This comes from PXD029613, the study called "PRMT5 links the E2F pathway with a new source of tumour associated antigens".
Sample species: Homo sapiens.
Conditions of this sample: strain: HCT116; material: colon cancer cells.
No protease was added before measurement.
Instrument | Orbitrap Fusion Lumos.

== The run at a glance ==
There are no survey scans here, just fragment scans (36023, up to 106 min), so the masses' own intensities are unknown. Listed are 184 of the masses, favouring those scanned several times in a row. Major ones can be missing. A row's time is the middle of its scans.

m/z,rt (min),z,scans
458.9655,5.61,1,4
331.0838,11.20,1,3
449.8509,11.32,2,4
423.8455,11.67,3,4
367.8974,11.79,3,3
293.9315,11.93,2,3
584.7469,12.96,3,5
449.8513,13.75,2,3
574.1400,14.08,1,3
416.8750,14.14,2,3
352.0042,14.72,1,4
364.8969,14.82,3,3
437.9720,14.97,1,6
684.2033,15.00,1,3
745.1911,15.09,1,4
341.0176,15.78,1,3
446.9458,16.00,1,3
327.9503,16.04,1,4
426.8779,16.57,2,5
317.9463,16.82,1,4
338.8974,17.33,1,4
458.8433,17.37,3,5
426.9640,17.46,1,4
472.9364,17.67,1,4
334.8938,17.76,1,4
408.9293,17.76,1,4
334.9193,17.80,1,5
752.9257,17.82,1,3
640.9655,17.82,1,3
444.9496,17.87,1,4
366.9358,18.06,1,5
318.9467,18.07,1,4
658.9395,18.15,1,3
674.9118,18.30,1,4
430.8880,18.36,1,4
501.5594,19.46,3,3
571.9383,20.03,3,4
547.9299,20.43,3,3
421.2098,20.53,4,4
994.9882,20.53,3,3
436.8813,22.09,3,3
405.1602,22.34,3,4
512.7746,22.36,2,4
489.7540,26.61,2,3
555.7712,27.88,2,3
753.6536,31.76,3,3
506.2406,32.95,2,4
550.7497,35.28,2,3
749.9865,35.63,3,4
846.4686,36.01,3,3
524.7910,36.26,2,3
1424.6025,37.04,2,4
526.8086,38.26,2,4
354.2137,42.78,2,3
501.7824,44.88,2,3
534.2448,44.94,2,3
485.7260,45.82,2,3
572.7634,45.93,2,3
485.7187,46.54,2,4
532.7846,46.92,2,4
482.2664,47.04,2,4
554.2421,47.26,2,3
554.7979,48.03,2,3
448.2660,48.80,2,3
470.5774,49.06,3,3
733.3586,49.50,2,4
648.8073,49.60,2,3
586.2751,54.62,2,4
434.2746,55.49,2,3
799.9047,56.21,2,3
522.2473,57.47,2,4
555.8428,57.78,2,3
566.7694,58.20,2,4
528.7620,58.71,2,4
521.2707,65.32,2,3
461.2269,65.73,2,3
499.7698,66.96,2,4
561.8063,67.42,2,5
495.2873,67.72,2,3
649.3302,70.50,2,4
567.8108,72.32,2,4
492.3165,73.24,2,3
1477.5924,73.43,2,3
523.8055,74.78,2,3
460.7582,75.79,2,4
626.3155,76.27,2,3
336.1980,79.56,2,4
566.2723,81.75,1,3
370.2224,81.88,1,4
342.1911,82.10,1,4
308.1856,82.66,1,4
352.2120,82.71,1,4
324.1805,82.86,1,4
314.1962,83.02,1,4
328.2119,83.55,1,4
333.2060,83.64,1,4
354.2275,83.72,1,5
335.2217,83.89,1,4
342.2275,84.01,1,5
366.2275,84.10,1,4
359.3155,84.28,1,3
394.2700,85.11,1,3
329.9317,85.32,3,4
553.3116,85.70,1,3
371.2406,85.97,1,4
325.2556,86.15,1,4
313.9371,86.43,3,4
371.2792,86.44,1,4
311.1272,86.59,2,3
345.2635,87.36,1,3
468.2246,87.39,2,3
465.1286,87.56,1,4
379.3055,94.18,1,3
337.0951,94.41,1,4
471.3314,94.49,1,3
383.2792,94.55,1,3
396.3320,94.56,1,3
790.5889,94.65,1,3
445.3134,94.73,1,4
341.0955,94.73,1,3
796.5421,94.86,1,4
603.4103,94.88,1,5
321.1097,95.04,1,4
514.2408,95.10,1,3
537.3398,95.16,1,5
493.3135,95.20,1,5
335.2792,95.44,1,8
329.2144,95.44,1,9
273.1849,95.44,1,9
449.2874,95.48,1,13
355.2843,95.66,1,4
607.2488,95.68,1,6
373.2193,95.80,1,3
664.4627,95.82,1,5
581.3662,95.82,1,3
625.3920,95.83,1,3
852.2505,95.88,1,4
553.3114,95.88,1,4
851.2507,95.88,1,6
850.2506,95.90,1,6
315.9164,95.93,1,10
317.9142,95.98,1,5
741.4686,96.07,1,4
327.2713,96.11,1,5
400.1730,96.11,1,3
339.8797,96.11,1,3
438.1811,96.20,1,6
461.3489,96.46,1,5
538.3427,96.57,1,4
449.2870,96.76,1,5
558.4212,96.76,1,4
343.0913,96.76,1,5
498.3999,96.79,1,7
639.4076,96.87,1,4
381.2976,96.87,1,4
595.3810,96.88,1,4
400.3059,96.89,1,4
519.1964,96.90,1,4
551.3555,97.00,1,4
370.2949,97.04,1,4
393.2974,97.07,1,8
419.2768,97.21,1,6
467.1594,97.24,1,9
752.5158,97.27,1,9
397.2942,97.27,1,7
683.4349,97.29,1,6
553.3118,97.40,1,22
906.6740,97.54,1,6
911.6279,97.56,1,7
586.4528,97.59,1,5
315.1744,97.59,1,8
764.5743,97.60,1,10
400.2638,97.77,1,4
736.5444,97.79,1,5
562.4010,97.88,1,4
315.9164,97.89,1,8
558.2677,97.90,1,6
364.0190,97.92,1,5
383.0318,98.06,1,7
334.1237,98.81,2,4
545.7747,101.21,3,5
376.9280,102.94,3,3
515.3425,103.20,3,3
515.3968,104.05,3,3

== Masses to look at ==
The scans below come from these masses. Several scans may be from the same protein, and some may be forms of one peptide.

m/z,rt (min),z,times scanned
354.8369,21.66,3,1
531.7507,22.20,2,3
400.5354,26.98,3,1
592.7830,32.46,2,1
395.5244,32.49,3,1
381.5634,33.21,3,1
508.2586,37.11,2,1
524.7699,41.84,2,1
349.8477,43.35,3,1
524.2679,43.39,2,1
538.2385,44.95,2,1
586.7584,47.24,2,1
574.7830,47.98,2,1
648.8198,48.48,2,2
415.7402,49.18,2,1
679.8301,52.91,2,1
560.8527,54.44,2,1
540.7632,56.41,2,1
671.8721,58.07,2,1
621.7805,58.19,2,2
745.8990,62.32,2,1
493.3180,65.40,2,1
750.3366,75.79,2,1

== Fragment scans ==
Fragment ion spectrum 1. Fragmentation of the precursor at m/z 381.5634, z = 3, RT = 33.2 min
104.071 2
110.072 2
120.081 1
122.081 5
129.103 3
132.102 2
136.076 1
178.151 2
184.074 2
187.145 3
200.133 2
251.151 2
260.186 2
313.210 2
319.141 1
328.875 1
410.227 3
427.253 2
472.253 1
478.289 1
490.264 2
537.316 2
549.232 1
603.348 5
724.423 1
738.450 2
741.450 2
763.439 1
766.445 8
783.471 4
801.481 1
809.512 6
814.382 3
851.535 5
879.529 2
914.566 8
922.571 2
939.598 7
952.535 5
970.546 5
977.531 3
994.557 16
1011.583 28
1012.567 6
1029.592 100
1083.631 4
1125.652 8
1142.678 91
Best hit: RRNISRIDL
Match confidence: firm, 99%
Alternatives: none found
From: Centrosomal protein of 170 kDa (CEP170, Q5SW79)
Annotated peaks: 132.102 -> y1; 313.210 -> b2; 410.227 -> b3-NH3; 427.253 -> b3; 603.348 -> y5; 766.445 -> b6-NH3; 783.471 -> b6; 879.529 -> b7-NH3; 994.557 -> b8-NH3; 1011.583 -> b8; 1142.678 -> precursor

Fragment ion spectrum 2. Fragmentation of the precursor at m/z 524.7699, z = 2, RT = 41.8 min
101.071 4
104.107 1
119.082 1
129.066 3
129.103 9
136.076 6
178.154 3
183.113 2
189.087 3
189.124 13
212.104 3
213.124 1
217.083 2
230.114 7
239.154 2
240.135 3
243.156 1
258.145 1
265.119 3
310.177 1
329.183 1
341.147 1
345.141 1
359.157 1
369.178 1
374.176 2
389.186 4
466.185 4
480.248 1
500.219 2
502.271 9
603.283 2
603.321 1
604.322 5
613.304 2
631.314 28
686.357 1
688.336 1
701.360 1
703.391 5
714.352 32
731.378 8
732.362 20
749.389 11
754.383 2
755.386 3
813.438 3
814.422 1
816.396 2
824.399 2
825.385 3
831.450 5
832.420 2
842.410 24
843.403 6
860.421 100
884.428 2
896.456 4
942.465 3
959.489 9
Best hit: KEMLETQVA
Match confidence: firm, 99%
Alternatives: none found
From: Centromere protein F (CENPF, P49454)
Annotated peaks: 101.071 -> immonium Q; 189.124 -> y2; 212.104 -> int(TQ-H2O); 230.114 -> int(TQ); 240.135 -> b2-H2O; 258.145 -> b2; 329.183 -> int(TQV); 341.147 -> int(ETQ-H2O); 359.157 -> int(ETQ); 374.176 -> int(EML); 389.186 -> b3; 480.248 -> b8^2+; 502.271 -> b4; 603.321 -> a5; 613.304 -> b5-H2O; 631.314 -> b5; 714.352 -> b6-H2O; 732.362 -> b6; 842.410 -> b7-H2O; 860.421 -> b7; 942.465 -> b8-NH3; 959.489 -> b8
Likely interfering peptide: SEQVTRWAA (2+, m/z 524.26): 217.083 -> b2; 345.141 -> b3; 604.322 -> y5; 701.360 -> b6; 703.391 -> y6; 831.450 -> y7

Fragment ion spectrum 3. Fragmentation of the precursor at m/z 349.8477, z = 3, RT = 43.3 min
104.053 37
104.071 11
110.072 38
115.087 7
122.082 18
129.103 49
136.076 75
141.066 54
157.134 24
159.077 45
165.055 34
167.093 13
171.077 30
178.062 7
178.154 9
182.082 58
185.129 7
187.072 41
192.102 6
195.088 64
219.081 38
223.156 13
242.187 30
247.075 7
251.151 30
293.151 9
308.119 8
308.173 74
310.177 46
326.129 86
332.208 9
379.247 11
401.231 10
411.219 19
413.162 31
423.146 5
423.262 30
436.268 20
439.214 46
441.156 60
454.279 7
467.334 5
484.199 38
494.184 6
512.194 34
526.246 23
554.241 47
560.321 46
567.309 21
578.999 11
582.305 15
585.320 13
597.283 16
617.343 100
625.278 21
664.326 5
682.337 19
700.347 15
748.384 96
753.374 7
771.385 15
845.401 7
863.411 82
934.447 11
Best hit: IADMGHLKY
Match confidence: firm, 99%
Alternatives: none found
From: Proliferating cell nuclear antigen (PCNA, P12004)
Annotated peaks: 104.053 -> immonium M; 110.072 -> immonium H; 136.076 -> immonium Y; 157.134 -> a2; 182.082 -> y1; 185.129 -> b2; 293.151 -> y2-NH3; 308.173 -> int(GHL); 310.177 -> y2; 326.129 -> int(MGH); 379.247 -> int(HLK); 423.262 -> y3; 436.268 -> int(GHLK); 439.214 -> int(MGHL); 441.156 -> int(DMGH); 560.321 -> y4; 597.283 -> a6; 617.343 -> y5; 625.278 -> b6; 748.384 -> y6; 845.401 -> y7-H2O; 863.411 -> y7; 934.447 -> y8

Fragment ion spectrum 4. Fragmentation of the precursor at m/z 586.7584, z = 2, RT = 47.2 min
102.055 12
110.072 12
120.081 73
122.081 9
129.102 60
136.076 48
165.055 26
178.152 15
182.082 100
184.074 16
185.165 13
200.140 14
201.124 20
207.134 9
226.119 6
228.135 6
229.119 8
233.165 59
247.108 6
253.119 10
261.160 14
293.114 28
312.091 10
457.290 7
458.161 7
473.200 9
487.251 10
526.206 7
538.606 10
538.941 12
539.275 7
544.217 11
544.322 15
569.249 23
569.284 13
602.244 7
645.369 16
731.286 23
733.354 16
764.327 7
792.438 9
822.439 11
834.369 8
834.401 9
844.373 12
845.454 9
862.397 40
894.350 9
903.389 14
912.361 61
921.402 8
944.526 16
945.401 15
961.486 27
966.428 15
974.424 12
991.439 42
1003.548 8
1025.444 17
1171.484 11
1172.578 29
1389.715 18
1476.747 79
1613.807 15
Best hit: FLDKNDEEY
Match confidence: firm, 99%
Alternatives: none found
From: GDP-fucose protein O-fucosyltransferase 4 (FUT11, Q495W5)
Annotated peaks: 102.055 -> immonium E; 120.081 -> immonium F; 136.076 -> immonium Y; 182.082 -> y1; 201.124 -> int(LD-CO); 229.119 -> int(LD); 233.165 -> a2; 261.160 -> b2; 293.114 -> y2-H2O; 473.200 -> int(DKND); 487.251 -> b4-NH3; 733.354 -> b6; 834.401 -> a7; 862.397 -> b7; 894.350 -> y7-H2O; 912.361 -> y7; 991.439 -> b8; 1025.444 -> y8

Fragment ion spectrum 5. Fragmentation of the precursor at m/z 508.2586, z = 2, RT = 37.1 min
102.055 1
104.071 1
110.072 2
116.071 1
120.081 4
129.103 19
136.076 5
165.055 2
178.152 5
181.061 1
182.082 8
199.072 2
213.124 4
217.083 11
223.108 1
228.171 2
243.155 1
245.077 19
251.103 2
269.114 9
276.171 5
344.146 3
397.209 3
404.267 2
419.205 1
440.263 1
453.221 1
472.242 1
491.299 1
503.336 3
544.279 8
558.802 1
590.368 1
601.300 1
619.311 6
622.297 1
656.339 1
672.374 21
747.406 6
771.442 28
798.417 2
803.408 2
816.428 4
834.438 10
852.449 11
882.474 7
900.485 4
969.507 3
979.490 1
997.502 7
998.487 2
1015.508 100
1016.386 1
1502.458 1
Best hit: DEVKFKSY
Match confidence: firm, 99%
Alternatives: none found
From: Protein Jade-1 (JADE1, Q6IE81) (or a close relative)
Annotated peaks: 102.055 -> immonium E; 120.081 -> immonium F; 136.076 -> immonium Y; 182.082 -> y1; 217.083 -> a2; 228.171 -> int(VK); 245.077 -> b2; 251.103 -> y2-H2O; 269.114 -> y2; 276.171 -> int(KF); 344.146 -> b3; 397.209 -> y3; 404.267 -> int(KFK); 472.242 -> b4; 491.299 -> int(KFKS); 503.336 -> int(VKFK); 544.279 -> y4; 601.300 -> b5-H2O; 619.311 -> b5; 672.374 -> y5; 747.406 -> b6; 771.442 -> y6; 816.428 -> b7-H2O; 834.438 -> b7; 882.474 -> y7-H2O; 900.485 -> y7; 1015.508 -> precursor

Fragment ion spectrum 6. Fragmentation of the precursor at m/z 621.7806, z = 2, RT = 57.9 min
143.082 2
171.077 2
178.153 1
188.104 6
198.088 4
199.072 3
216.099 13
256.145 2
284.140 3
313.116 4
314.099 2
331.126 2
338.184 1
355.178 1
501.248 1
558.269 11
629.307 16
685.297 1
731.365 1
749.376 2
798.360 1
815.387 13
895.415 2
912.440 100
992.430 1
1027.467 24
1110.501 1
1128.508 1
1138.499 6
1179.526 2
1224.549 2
Best hit: NTDPWAGYRY
Match confidence: firm, 99%
Alternatives: none found
From: Methionine aminopeptidase 1 (METAP1, P53582)
Annotated peaks: 188.104 -> a2; 198.088 -> b2-H2O; 199.072 -> b2-NH3; 216.099 -> b2; 256.145 -> int(PW-CO); 284.140 -> int(PW); 313.116 -> b3-H2O; 314.099 -> b3-NH3; 331.126 -> b3; 338.184 -> y2; 355.178 -> int(PWA); 501.248 -> y3; 558.269 -> y4; 629.307 -> y5; 685.297 -> b6; 731.365 -> int(PWAGYR); 798.360 -> y6-NH3; 815.387 -> y6; 895.415 -> y7-NH3; 912.440 -> y7; 1027.467 -> y8; 1110.501 -> y9-H2O; 1128.508 -> y9

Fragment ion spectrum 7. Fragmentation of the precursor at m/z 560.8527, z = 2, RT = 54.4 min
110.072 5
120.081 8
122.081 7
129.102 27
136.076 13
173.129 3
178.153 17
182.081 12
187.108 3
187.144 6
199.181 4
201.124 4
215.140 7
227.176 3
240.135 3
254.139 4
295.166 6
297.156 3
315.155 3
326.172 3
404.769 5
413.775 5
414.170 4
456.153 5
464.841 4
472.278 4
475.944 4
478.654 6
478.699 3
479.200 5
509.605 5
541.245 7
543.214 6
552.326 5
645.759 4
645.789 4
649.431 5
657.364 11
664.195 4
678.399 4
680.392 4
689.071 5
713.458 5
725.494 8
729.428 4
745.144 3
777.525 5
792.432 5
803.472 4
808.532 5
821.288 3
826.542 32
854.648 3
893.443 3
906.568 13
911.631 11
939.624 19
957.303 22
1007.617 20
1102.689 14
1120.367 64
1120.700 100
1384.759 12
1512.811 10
Best hit: LTEKLKLLY
Match confidence: firm, 99%
Alternatives: none found
From: TBC1 domain family member 9 (TBC1D9, Q6ZT07)
Annotated peaks: 136.076 -> immonium Y; 182.081 -> y1; 187.144 -> a2; 215.140 -> b2; 295.166 -> y2; 326.172 -> b3-H2O; 404.769 -> b7-H2O^2+; 413.775 -> b7^2+; 472.278 -> b4; 649.431 -> y5; 713.458 -> b6; 777.525 -> y6; 808.532 -> b7-H2O; 826.542 -> b7; 906.568 -> y7; 911.631 -> a8; 939.624 -> b8; 1007.617 -> y8; 1120.700 -> precursor

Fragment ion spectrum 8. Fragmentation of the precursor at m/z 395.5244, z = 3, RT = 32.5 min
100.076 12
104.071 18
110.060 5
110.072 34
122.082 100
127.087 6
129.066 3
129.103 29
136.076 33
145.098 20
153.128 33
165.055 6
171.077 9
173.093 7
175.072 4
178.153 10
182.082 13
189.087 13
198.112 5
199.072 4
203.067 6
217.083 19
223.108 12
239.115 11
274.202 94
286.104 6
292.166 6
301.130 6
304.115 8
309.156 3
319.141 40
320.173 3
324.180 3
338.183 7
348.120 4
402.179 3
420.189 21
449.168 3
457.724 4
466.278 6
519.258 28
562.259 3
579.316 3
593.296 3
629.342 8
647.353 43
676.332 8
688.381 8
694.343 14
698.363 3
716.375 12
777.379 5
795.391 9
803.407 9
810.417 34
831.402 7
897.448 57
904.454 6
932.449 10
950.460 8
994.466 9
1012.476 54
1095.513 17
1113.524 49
Best hit: ATDSYKVTHY
Match confidence: firm, 99%
Alternatives: none found
From: Nicotinamide phosphoribosyltransferase (NAMPT, P43490)
Annotated peaks: 110.072 -> immonium H; 136.076 -> immonium Y; 145.098 -> a2; 173.093 -> b2; 175.072 -> int(DS-CO); 182.082 -> y1; 189.087 -> int(TD-CO); 199.072 -> int(TD-H2O); 203.067 -> int(DS); 217.083 -> int(TD); 239.115 -> int(TH); 286.104 -> int(TDS-H2O); 292.166 -> int(YK); 301.130 -> y2-H2O; 304.115 -> int(TDS); 319.141 -> y2; 320.173 -> int(VTH-H2O); 324.180 -> y5^2+; 338.183 -> int(VTH); 402.179 -> y3-H2O; 420.189 -> y3; 466.278 -> int(KVTH); 519.258 -> y4; 629.342 -> y5-H2O; 647.353 -> y5; 810.417 -> y6; 897.448 -> y7; 994.466 -> y8-H2O; 1012.476 -> y8; 1095.513 -> y9-H2O; 1113.524 -> y9

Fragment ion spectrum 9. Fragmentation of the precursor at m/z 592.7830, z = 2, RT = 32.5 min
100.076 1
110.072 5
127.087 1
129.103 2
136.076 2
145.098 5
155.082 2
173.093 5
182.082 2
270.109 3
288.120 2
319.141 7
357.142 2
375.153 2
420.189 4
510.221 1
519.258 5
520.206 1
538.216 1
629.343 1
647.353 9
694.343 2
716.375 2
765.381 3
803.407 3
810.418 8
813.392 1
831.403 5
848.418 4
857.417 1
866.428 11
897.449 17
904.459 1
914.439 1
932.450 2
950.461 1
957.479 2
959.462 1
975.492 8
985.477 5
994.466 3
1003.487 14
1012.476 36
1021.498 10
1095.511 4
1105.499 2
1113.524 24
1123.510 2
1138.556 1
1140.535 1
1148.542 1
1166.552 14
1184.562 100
Same neutral mass as scan 8, at another charge and at about the same time. Shared peaks include scan 8's y2, y3, y4, y5, y6, y7, y8 and y9.
Best hit: ATDSYKVTHY
Match confidence: firm, 99%
Alternatives: none found
From: Nicotinamide phosphoribosyltransferase (NAMPT, P43490)
Annotated peaks: 110.072 -> immonium H; 136.076 -> immonium Y; 145.098 -> a2; 155.082 -> b2-H2O; 173.093 -> b2; 182.082 -> y1; 270.109 -> b3-H2O; 288.120 -> b3; 319.141 -> y2; 357.142 -> b4-H2O; 375.153 -> b4; 420.189 -> y3; 510.221 -> a5; 519.258 -> y4; 520.206 -> b5-H2O; 538.216 -> b5; 629.343 -> y5-H2O; 647.353 -> y5; 765.381 -> b7; 810.418 -> y6; 848.418 -> b8-H2O; 866.428 -> b8; 897.449 -> y7; 975.492 -> a9; 985.477 -> b9-H2O; 994.466 -> y8-H2O; 1003.487 -> b9; 1012.476 -> y8; 1095.511 -> y9-H2O; 1113.524 -> y9; 1184.562 -> precursor

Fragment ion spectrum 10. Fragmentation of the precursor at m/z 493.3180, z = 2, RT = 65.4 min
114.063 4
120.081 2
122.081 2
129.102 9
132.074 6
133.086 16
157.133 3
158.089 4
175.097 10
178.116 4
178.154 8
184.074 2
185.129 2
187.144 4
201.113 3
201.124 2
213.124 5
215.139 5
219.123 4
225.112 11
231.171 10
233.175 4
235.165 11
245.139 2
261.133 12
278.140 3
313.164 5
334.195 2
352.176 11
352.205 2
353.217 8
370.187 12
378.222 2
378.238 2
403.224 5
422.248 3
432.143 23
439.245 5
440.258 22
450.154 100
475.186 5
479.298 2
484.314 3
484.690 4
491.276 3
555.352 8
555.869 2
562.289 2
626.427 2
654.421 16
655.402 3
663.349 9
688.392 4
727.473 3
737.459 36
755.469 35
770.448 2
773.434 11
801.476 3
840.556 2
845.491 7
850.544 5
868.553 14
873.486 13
Best hit: KILEAVTLV
Match confidence: firm, 99%
Alternatives: none found
From: Protein TASOR 2 (TASOR2, Q5VWN6)
Annotated peaks: 231.171 -> y2; 378.238 -> b7^2+; 484.314 -> b4; 555.352 -> b5; 626.427 -> a6; 654.421 -> b6; 727.473 -> a7; 737.459 -> b7-H2O; 755.469 -> b7; 840.556 -> a8; 850.544 -> b8-H2O; 868.553 -> b8

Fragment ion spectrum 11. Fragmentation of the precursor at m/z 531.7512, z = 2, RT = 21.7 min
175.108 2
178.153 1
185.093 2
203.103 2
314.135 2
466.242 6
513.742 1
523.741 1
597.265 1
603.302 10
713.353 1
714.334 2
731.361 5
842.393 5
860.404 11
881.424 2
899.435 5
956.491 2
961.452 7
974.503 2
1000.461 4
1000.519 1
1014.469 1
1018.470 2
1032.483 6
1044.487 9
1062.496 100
Best hit: TTEQHGARY
Match confidence: firm, 99%
Alternatives: none found
From: Tapasin (TAPBP, O15533)
Annotated peaks: 175.108 -> a2; 185.093 -> b2-H2O; 203.103 -> b2; 314.135 -> b3-H2O; 466.242 -> y4; 597.265 -> b5; 603.302 -> y5; 714.334 -> y6-NH3; 731.361 -> y6; 842.393 -> y7-H2O; 860.404 -> y7; 881.424 -> b8; 961.452 -> y8; 1062.496 -> precursor

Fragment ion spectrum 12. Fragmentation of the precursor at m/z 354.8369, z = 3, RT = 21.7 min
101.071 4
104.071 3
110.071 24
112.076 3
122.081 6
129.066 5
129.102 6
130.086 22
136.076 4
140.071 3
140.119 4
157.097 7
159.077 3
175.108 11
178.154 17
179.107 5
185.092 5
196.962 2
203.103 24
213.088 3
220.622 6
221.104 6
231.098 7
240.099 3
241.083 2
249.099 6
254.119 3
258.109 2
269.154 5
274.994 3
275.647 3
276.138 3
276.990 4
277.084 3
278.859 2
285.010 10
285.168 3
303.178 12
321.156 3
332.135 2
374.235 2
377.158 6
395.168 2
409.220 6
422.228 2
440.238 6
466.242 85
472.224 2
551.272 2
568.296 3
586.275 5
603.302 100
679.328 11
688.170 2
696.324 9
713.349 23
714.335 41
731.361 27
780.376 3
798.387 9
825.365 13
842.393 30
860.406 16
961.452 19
The same neutral mass as scan 11, at another charge and at about the same time. Recurring here: scan 11's b2, y4, y5, y6, y7 and y8.
Best hit: TTEQHGARY
Match confidence: firm, 99%
Alternatives: none found
From: Tapasin (TAPBP, O15533)
Annotated peaks: 101.071 -> immonium Q; 110.071 -> immonium H; 129.066 -> int(GA); 136.076 -> immonium Y; 175.108 -> a2; 185.092 -> b2-H2O; 203.103 -> b2; 213.088 -> int(TE-H2O); 231.098 -> int(TE); 240.099 -> int(EQ-H2O); 258.109 -> int(EQ); 285.168 -> int(GAR); 321.156 -> y2-NH3; 377.158 -> int(EQH-H2O); 395.168 -> int(EQH); 409.220 -> y3; 422.228 -> int(HGAR); 466.242 -> y4; 472.224 -> y8-H2O^2+; 586.275 -> y5-NH3; 603.302 -> y5; 714.335 -> y6-NH3; 731.361 -> y6; 842.393 -> y7-H2O; 860.406 -> y7; 961.452 -> y8

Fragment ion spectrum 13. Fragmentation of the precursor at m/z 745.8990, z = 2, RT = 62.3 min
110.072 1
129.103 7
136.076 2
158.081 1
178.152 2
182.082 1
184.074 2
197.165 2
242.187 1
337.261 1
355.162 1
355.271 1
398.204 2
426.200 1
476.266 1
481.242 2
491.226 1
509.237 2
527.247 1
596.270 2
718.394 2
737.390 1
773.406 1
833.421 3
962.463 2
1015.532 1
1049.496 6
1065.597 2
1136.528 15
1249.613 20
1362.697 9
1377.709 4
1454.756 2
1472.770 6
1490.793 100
Best hit: KLLSSEDIEGMRL
Match confidence: firm, 99%
Alternatives: none found
From: Methionine aminopeptidase 1 (METAP1, P53582)
Annotated peaks: 242.187 -> b2; 337.261 -> b3-H2O; 355.271 -> b3; 476.266 -> y4; 718.394 -> y6; 737.390 -> precursor-NH3^2+; 773.406 -> b7; 833.421 -> y7; 962.463 -> y8; 1015.532 -> b9; 1049.496 -> y9; 1136.528 -> y10; 1249.613 -> y11; 1362.697 -> y12; 1490.793 -> precursor

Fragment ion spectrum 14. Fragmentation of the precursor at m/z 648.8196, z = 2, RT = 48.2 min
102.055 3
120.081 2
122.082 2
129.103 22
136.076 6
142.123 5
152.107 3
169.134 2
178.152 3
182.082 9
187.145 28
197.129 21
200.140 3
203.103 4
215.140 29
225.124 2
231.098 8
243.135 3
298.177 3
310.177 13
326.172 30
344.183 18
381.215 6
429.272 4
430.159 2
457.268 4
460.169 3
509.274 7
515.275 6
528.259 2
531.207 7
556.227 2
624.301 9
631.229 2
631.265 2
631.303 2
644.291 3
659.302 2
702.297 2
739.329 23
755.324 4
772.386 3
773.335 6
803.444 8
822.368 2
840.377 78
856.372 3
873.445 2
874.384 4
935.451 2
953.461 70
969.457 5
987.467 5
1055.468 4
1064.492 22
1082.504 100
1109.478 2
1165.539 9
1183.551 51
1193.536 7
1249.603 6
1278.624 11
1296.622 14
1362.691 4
Best hit: LTELTDDQAKY
Match confidence: firm, 99%
Alternatives: none found
From: S-adenosylhomocysteine hydrolase-like protein 1 (AHCYL1, O43865)
Annotated peaks: 102.055 -> immonium E; 136.076 -> immonium Y; 182.082 -> y1; 187.145 -> a2; 197.129 -> b2-H2O; 200.140 -> int(AK); 203.103 -> int(TE-CO); 215.140 -> b2; 225.124 -> int(EL-H2O); 231.098 -> int(TE); 243.135 -> int(EL); 310.177 -> y2; 326.172 -> b3-H2O; 344.183 -> b3; 381.215 -> y3; 429.272 -> a4; 430.159 -> int(DDQA); 457.268 -> b4; 460.169 -> int(TDDQ); 509.274 -> y4; 624.301 -> y5; 739.329 -> y6; 822.368 -> y7-H2O; 840.377 -> y7; 935.451 -> y8-H2O; 953.461 -> y8; 969.457 -> b9-H2O; 987.467 -> b9; 1064.492 -> y9-H2O; 1082.504 -> y9; 1165.539 -> y10-H2O; 1183.551 -> y10

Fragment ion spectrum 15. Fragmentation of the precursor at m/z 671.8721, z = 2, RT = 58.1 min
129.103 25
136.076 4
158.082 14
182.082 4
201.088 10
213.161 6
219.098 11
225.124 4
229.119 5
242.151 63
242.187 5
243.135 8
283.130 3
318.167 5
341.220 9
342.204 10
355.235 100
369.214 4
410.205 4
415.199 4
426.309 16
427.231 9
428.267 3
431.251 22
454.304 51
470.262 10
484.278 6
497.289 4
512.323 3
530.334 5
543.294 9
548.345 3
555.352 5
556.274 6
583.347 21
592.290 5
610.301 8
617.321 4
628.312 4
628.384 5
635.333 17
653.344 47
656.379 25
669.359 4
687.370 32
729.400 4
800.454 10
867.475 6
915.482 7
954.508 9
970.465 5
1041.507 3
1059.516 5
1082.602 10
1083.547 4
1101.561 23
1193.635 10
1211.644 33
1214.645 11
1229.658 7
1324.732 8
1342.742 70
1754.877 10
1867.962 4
Best hit: KLWDIPNSKEI
Match confidence: firm, 99%
Alternatives: none found
From: U3 small nucleolar RNA-associated protein 15 homolog (UTP15, Q8TED0)
Annotated peaks: 242.187 -> b2; 243.135 -> y2-H2O; 415.199 -> int(LWD); 427.231 -> int(PNSK); 428.267 -> b3; 543.294 -> b4; 556.274 -> int(PNSKE); 628.384 -> a5; 656.379 -> b5; 669.359 -> y6-H2O; 687.370 -> y6; 800.454 -> y7; 867.475 -> b7; 915.482 -> y8; 954.508 -> b8; 1082.602 -> b9; 1083.547 -> y9-H2O; 1101.561 -> y9; 1193.635 -> b10-H2O; 1211.644 -> b10; 1214.645 -> y10; 1342.742 -> precursor

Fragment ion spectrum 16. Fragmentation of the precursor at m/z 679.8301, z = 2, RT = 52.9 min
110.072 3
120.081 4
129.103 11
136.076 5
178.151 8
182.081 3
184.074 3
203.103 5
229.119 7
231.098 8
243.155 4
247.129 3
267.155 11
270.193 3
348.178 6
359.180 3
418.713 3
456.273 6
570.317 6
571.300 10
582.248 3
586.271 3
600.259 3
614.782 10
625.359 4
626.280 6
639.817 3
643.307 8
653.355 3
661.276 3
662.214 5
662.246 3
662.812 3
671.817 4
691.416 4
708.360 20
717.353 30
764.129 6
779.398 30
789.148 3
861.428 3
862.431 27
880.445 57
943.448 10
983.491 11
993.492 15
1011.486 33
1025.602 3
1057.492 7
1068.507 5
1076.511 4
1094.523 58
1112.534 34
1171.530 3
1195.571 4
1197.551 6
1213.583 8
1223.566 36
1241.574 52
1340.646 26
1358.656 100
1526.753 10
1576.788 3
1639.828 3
Best hit: RLWDHATMTEV
Match confidence: firm, 99%
Alternatives: none found
From: Serine-threonine kinase receptor-associated protein (STRAP, Q9Y3F4)
Annotated peaks: 110.072 -> immonium H; 203.103 -> int(TE-CO); 229.119 -> y2-H2O; 231.098 -> int(TE); 247.129 -> y2; 270.193 -> b2; 348.178 -> y3; 456.273 -> b3; 571.300 -> b4; 708.360 -> b5; 779.398 -> b6; 862.431 -> b7-H2O; 880.445 -> b7; 983.491 -> a8; 1011.486 -> b8; 1094.523 -> b9-H2O; 1112.534 -> b9; 1213.583 -> a10; 1223.566 -> b10-H2O; 1241.574 -> b10; 1358.656 -> precursor

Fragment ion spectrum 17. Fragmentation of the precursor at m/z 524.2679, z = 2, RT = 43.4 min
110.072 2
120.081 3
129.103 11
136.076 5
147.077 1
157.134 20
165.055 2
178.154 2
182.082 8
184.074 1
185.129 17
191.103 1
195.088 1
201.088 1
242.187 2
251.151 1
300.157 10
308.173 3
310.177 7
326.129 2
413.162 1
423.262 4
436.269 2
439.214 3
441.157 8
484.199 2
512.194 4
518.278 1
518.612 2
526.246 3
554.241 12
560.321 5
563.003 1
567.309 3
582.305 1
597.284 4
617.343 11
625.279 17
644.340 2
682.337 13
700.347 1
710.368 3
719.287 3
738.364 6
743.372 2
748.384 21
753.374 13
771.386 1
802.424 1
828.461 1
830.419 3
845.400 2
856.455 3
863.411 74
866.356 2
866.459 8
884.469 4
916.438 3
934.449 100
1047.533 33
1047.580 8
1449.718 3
The same neutral mass as scan 3, at another charge and at about the same time. Shared peaks include scan 3's y1, y2, y3, y4, y5, y6, y7 and y8.
Best hit: IADMGHLKY
Match confidence: firm, 99%
Alternatives: none found
From: Proliferating cell nuclear antigen (PCNA, P12004)
Annotated peaks: 110.072 -> immonium H; 136.076 -> immonium Y; 157.134 -> a2; 182.082 -> y1; 185.129 -> b2; 195.088 -> int(GH); 242.187 -> int(LK); 251.151 -> int(HL); 300.157 -> b3; 308.173 -> int(GHL); 310.177 -> y2; 326.129 -> int(MGH); 423.262 -> y3; 436.269 -> int(GHLK); 439.214 -> int(MGHL); 441.157 -> int(DMGH); 560.321 -> y4; 597.284 -> a6; 617.343 -> y5; 625.279 -> b6; 710.368 -> a7; 738.364 -> b7; 748.384 -> y6; 845.400 -> y7-H2O; 863.411 -> y7; 866.459 -> b8; 916.438 -> y8-H2O; 934.449 -> y8; 1047.533 -> precursor

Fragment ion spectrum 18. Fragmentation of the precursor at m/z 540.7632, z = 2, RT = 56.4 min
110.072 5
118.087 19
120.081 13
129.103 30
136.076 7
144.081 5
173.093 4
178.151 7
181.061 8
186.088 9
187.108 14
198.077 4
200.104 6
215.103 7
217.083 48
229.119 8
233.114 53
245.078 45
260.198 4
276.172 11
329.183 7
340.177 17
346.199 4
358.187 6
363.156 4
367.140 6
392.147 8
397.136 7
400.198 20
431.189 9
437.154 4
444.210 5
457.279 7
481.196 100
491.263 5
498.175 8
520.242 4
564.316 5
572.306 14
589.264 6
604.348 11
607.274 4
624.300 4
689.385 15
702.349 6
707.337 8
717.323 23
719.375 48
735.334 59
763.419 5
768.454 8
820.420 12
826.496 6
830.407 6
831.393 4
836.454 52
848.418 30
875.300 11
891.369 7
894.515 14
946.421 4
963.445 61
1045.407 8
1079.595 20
Best hit: DEFKSQIDV
Match confidence: firm, 99%
Alternatives: none found
From: Regulator of nonsense transcripts 1 (UPF1, Q92900)
Annotated peaks: 118.087 -> y1; 120.081 -> immonium F; 215.103 -> y2-H2O; 217.083 -> a2; 229.119 -> int(ID); 233.114 -> y2; 245.078 -> b2; 276.172 -> int(FK); 329.183 -> int(SQI); 346.199 -> y3; 392.147 -> b3; 444.210 -> int(SQID); 457.279 -> int(KSQI); 491.263 -> int(FKSQ); 520.242 -> b4; 589.264 -> b5-H2O; 607.274 -> b5; 689.385 -> y6; 707.337 -> a6; 717.323 -> b6-H2O; 735.334 -> b6; 820.420 -> a7; 830.407 -> b7-H2O; 831.393 -> b7-NH3; 836.454 -> y7; 848.418 -> b7; 946.421 -> b8-NH3; 963.445 -> b8

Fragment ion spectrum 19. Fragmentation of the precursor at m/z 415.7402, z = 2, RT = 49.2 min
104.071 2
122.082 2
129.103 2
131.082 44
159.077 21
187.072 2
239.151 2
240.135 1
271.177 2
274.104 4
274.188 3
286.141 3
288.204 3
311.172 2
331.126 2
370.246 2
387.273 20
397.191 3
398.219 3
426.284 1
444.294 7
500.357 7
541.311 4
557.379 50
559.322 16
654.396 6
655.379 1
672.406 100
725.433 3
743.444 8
Best hit: SADGIVRI
Match confidence: firm, 99%
Alternatives: none found
From: Nucleoporin SEH1 (SEH1L, Q96EE3)
Annotated peaks: 131.082 -> a2; 159.077 -> b2; 187.072 -> int(AD); 271.177 -> y2-NH3; 274.104 -> b3; 286.141 -> int(DGI); 288.204 -> y2; 331.126 -> b4; 370.246 -> y3-NH3; 387.273 -> y3; 426.284 -> int(GIVR); 500.357 -> y4; 557.379 -> y5; 654.396 -> y6-H2O; 655.379 -> y6-NH3; 672.406 -> y6; 725.433 -> y7-H2O; 743.444 -> y7

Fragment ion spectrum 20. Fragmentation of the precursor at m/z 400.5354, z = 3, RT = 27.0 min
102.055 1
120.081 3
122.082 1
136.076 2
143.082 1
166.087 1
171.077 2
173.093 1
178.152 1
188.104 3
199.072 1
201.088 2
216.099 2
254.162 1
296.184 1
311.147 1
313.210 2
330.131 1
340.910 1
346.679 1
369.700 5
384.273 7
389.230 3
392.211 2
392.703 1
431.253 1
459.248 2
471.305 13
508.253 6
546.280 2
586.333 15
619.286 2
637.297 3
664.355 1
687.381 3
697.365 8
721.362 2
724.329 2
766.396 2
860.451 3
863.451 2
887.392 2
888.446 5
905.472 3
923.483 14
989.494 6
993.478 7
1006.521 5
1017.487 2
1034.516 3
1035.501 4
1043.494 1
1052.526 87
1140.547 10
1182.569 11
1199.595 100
Best hit: RRYSEGREF
Match confidence: good, 90%
Alternatives: none found
From: Axin-1 (AXIN1, O15169)
Annotated peaks: 102.055 -> immonium E; 120.081 -> immonium F; 136.076 -> immonium Y; 166.087 -> y1; 296.184 -> b2-NH3; 313.210 -> b2; 346.679 -> b5^2+; 459.248 -> b3-NH3; 508.253 -> y4; 546.280 -> b4-NH3; 619.286 -> y5-H2O; 637.297 -> y5; 724.329 -> y6; 887.392 -> y7; 888.446 -> b7-NH3; 905.472 -> b7; 1006.521 -> a8; 1017.487 -> b8-NH3; 1034.516 -> b8; 1043.494 -> y8; 1199.595 -> precursor

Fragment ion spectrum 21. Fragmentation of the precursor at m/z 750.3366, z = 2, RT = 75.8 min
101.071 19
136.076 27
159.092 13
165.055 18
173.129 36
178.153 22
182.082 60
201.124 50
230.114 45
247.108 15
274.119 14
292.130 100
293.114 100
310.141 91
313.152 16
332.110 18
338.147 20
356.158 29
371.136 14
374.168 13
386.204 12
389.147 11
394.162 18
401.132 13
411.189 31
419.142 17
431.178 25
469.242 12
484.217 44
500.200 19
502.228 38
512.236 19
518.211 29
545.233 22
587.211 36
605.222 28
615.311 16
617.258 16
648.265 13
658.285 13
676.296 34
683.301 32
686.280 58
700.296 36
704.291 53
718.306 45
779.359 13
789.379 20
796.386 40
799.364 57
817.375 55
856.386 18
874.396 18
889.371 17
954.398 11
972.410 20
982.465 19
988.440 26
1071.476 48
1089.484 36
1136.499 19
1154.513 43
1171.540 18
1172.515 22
Best hit: VTDDSWLGNTTQY
Match confidence: firm, 99%
Alternatives: none found
From: Nuclear factor of activated T-cells, cytoplasmic 1 (NFATC1, O95644)
Annotated peaks: 101.071 -> immonium Q; 136.076 -> immonium Y; 159.092 -> immonium W; 173.129 -> a2; 182.082 -> y1; 201.124 -> b2; 230.114 -> int(TQ); 274.119 -> int(SW); 292.130 -> y2-H2O; 293.114 -> y2-NH3; 310.141 -> y2; 332.110 -> int(TDD); 371.136 -> int(DSW-H2O); 374.168 -> int(GNTT); 386.204 -> int(LGNT); 389.147 -> int(DSW); 394.162 -> y3-NH3; 411.189 -> y3; 419.142 -> int(TDDS); 431.178 -> b4; 500.200 -> b5-H2O; 502.228 -> int(DSWL); 512.236 -> y4; 518.211 -> b5; 676.296 -> a6; 683.301 -> y6; 686.280 -> b6-H2O; 704.291 -> b6; 779.359 -> y7-NH3; 789.379 -> a7; 796.386 -> y7; 799.364 -> b7-H2O; 817.375 -> b7; 856.386 -> b8-H2O; 874.396 -> b8; 982.465 -> y8; 988.440 -> b9; 1071.476 -> b10-H2O; 1089.484 -> b10; 1172.515 -> b11-H2O

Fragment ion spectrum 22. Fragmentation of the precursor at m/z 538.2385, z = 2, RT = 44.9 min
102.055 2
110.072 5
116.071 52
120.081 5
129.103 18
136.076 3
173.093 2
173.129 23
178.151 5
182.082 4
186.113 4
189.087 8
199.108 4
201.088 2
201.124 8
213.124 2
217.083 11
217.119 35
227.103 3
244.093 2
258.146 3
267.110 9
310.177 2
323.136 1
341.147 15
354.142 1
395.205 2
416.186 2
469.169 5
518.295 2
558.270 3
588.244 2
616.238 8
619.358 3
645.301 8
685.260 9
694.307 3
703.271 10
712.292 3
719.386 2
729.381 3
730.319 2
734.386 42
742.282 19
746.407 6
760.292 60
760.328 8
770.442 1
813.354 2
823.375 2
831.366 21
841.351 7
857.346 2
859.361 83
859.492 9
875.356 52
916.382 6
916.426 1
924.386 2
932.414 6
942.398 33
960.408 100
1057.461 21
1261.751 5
Best hit: HESDFSGVTP
Match confidence: firm, 99%
Alternatives: none found
From: Cell division cycle 5-like protein (CDC5L, Q99459)
Annotated peaks: 102.055 -> immonium E; 110.072 -> immonium H; 116.071 -> y1; 120.081 -> immonium F; 173.129 -> int(VT-CO); 189.087 -> int(ES-CO); 199.108 -> y2-H2O; 201.124 -> int(VT); 217.083 -> int(ES); 217.119 -> y2; 258.146 -> int(GVT); 267.110 -> b2; 354.142 -> b3; 469.169 -> b4; 588.244 -> a5; 616.238 -> b5; 685.260 -> b6-H2O; 703.271 -> b6; 742.282 -> b7-H2O; 760.292 -> b7; 831.366 -> a8; 841.351 -> b8-H2O; 859.361 -> b8; 932.414 -> a9; 942.398 -> b9-H2O; 960.408 -> b9

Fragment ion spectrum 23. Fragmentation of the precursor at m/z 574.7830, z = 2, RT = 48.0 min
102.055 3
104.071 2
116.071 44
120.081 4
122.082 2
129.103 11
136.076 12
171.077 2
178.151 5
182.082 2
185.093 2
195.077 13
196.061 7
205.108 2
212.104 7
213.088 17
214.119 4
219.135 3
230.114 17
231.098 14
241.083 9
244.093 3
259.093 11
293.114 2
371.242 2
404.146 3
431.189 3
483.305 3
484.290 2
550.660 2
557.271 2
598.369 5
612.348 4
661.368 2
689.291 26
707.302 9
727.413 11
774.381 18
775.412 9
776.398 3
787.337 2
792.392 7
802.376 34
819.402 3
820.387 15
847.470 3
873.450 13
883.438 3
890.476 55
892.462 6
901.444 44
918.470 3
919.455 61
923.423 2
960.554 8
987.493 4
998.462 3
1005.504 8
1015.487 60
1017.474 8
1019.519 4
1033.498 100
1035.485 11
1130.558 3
Best hit: EEYERIVNP
Match confidence: firm, 99%
Alternatives: none found
From: STAGA complex 65 subunit gamma (SUPT7L, O94864)
Annotated peaks: 102.055 -> a1; 116.071 -> y1; 136.076 -> immonium Y; 212.104 -> y2-H2O; 213.088 -> y2-NH3; 214.119 -> int(VN); 230.114 -> y2; 231.098 -> a2; 241.083 -> b2-H2O; 259.093 -> b2; 293.114 -> int(EY); 404.146 -> b3-H2O; 483.305 -> int(RIVN); 598.369 -> y5; 689.291 -> b5-H2O; 707.302 -> b5; 727.413 -> y6; 792.392 -> a6; 802.376 -> b6-H2O; 820.387 -> b6; 873.450 -> y7-NH3; 890.476 -> y7; 901.444 -> b7-H2O; 919.455 -> b7; 1005.504 -> a8; 1015.487 -> b8-H2O; 1019.519 -> y8; 1033.498 -> b8

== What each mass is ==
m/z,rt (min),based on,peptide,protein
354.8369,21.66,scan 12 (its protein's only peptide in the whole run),TTEQHGARY,TAPBP (rests on one peptide)
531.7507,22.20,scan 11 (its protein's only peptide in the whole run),TTEQHGARY,TAPBP (rests on one peptide)
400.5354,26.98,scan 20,RRYSEGREF,AXIN1
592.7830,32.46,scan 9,ATDSYKVTHY,NAMPT
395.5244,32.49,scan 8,ATDSYKVTHY,NAMPT
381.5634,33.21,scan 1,RRNISRIDL,CEP170
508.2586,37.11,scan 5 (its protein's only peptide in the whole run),DEVKFKSY,JADE1 (or a close relative) (rests on one peptide)
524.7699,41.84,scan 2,KEMLETQVA,CENPF
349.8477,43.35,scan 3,IADMGHLKY,PCNA
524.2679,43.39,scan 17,IADMGHLKY,PCNA
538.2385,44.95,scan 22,HESDFSGVTP,CDC5L
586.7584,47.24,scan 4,FLDKNDEEY,FUT11
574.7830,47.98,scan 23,EEYERIVNP,SUPT7L
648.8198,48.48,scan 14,LTELTDDQAKY,AHCYL1
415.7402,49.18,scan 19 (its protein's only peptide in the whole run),SADGIVRI,SEH1L (rests on one peptide)
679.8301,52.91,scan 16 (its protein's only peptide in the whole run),RLWDHATMTEV,STRAP (rests on one peptide)
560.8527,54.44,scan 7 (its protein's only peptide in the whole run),LTEKLKLLY,TBC1D9 (rests on one peptide)
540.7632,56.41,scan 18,DEFKSQIDV,UPF1
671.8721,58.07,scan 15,KLWDIPNSKEI,UTP15
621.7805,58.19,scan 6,NTDPWAGYRY,METAP1
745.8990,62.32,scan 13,KLLSSEDIEGMRL,METAP1
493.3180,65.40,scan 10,KILEAVTLV,TASOR2
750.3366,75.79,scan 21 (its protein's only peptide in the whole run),VTDDSWLGNTTQY,NFATC1 (rests on one peptide)

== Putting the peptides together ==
- Scans 6 and 13: 2 peptides of Methionine aminopeptidase 1 (METAP1, P53582). These scans cover residues 74-83 and 129-141 of its 386 residues.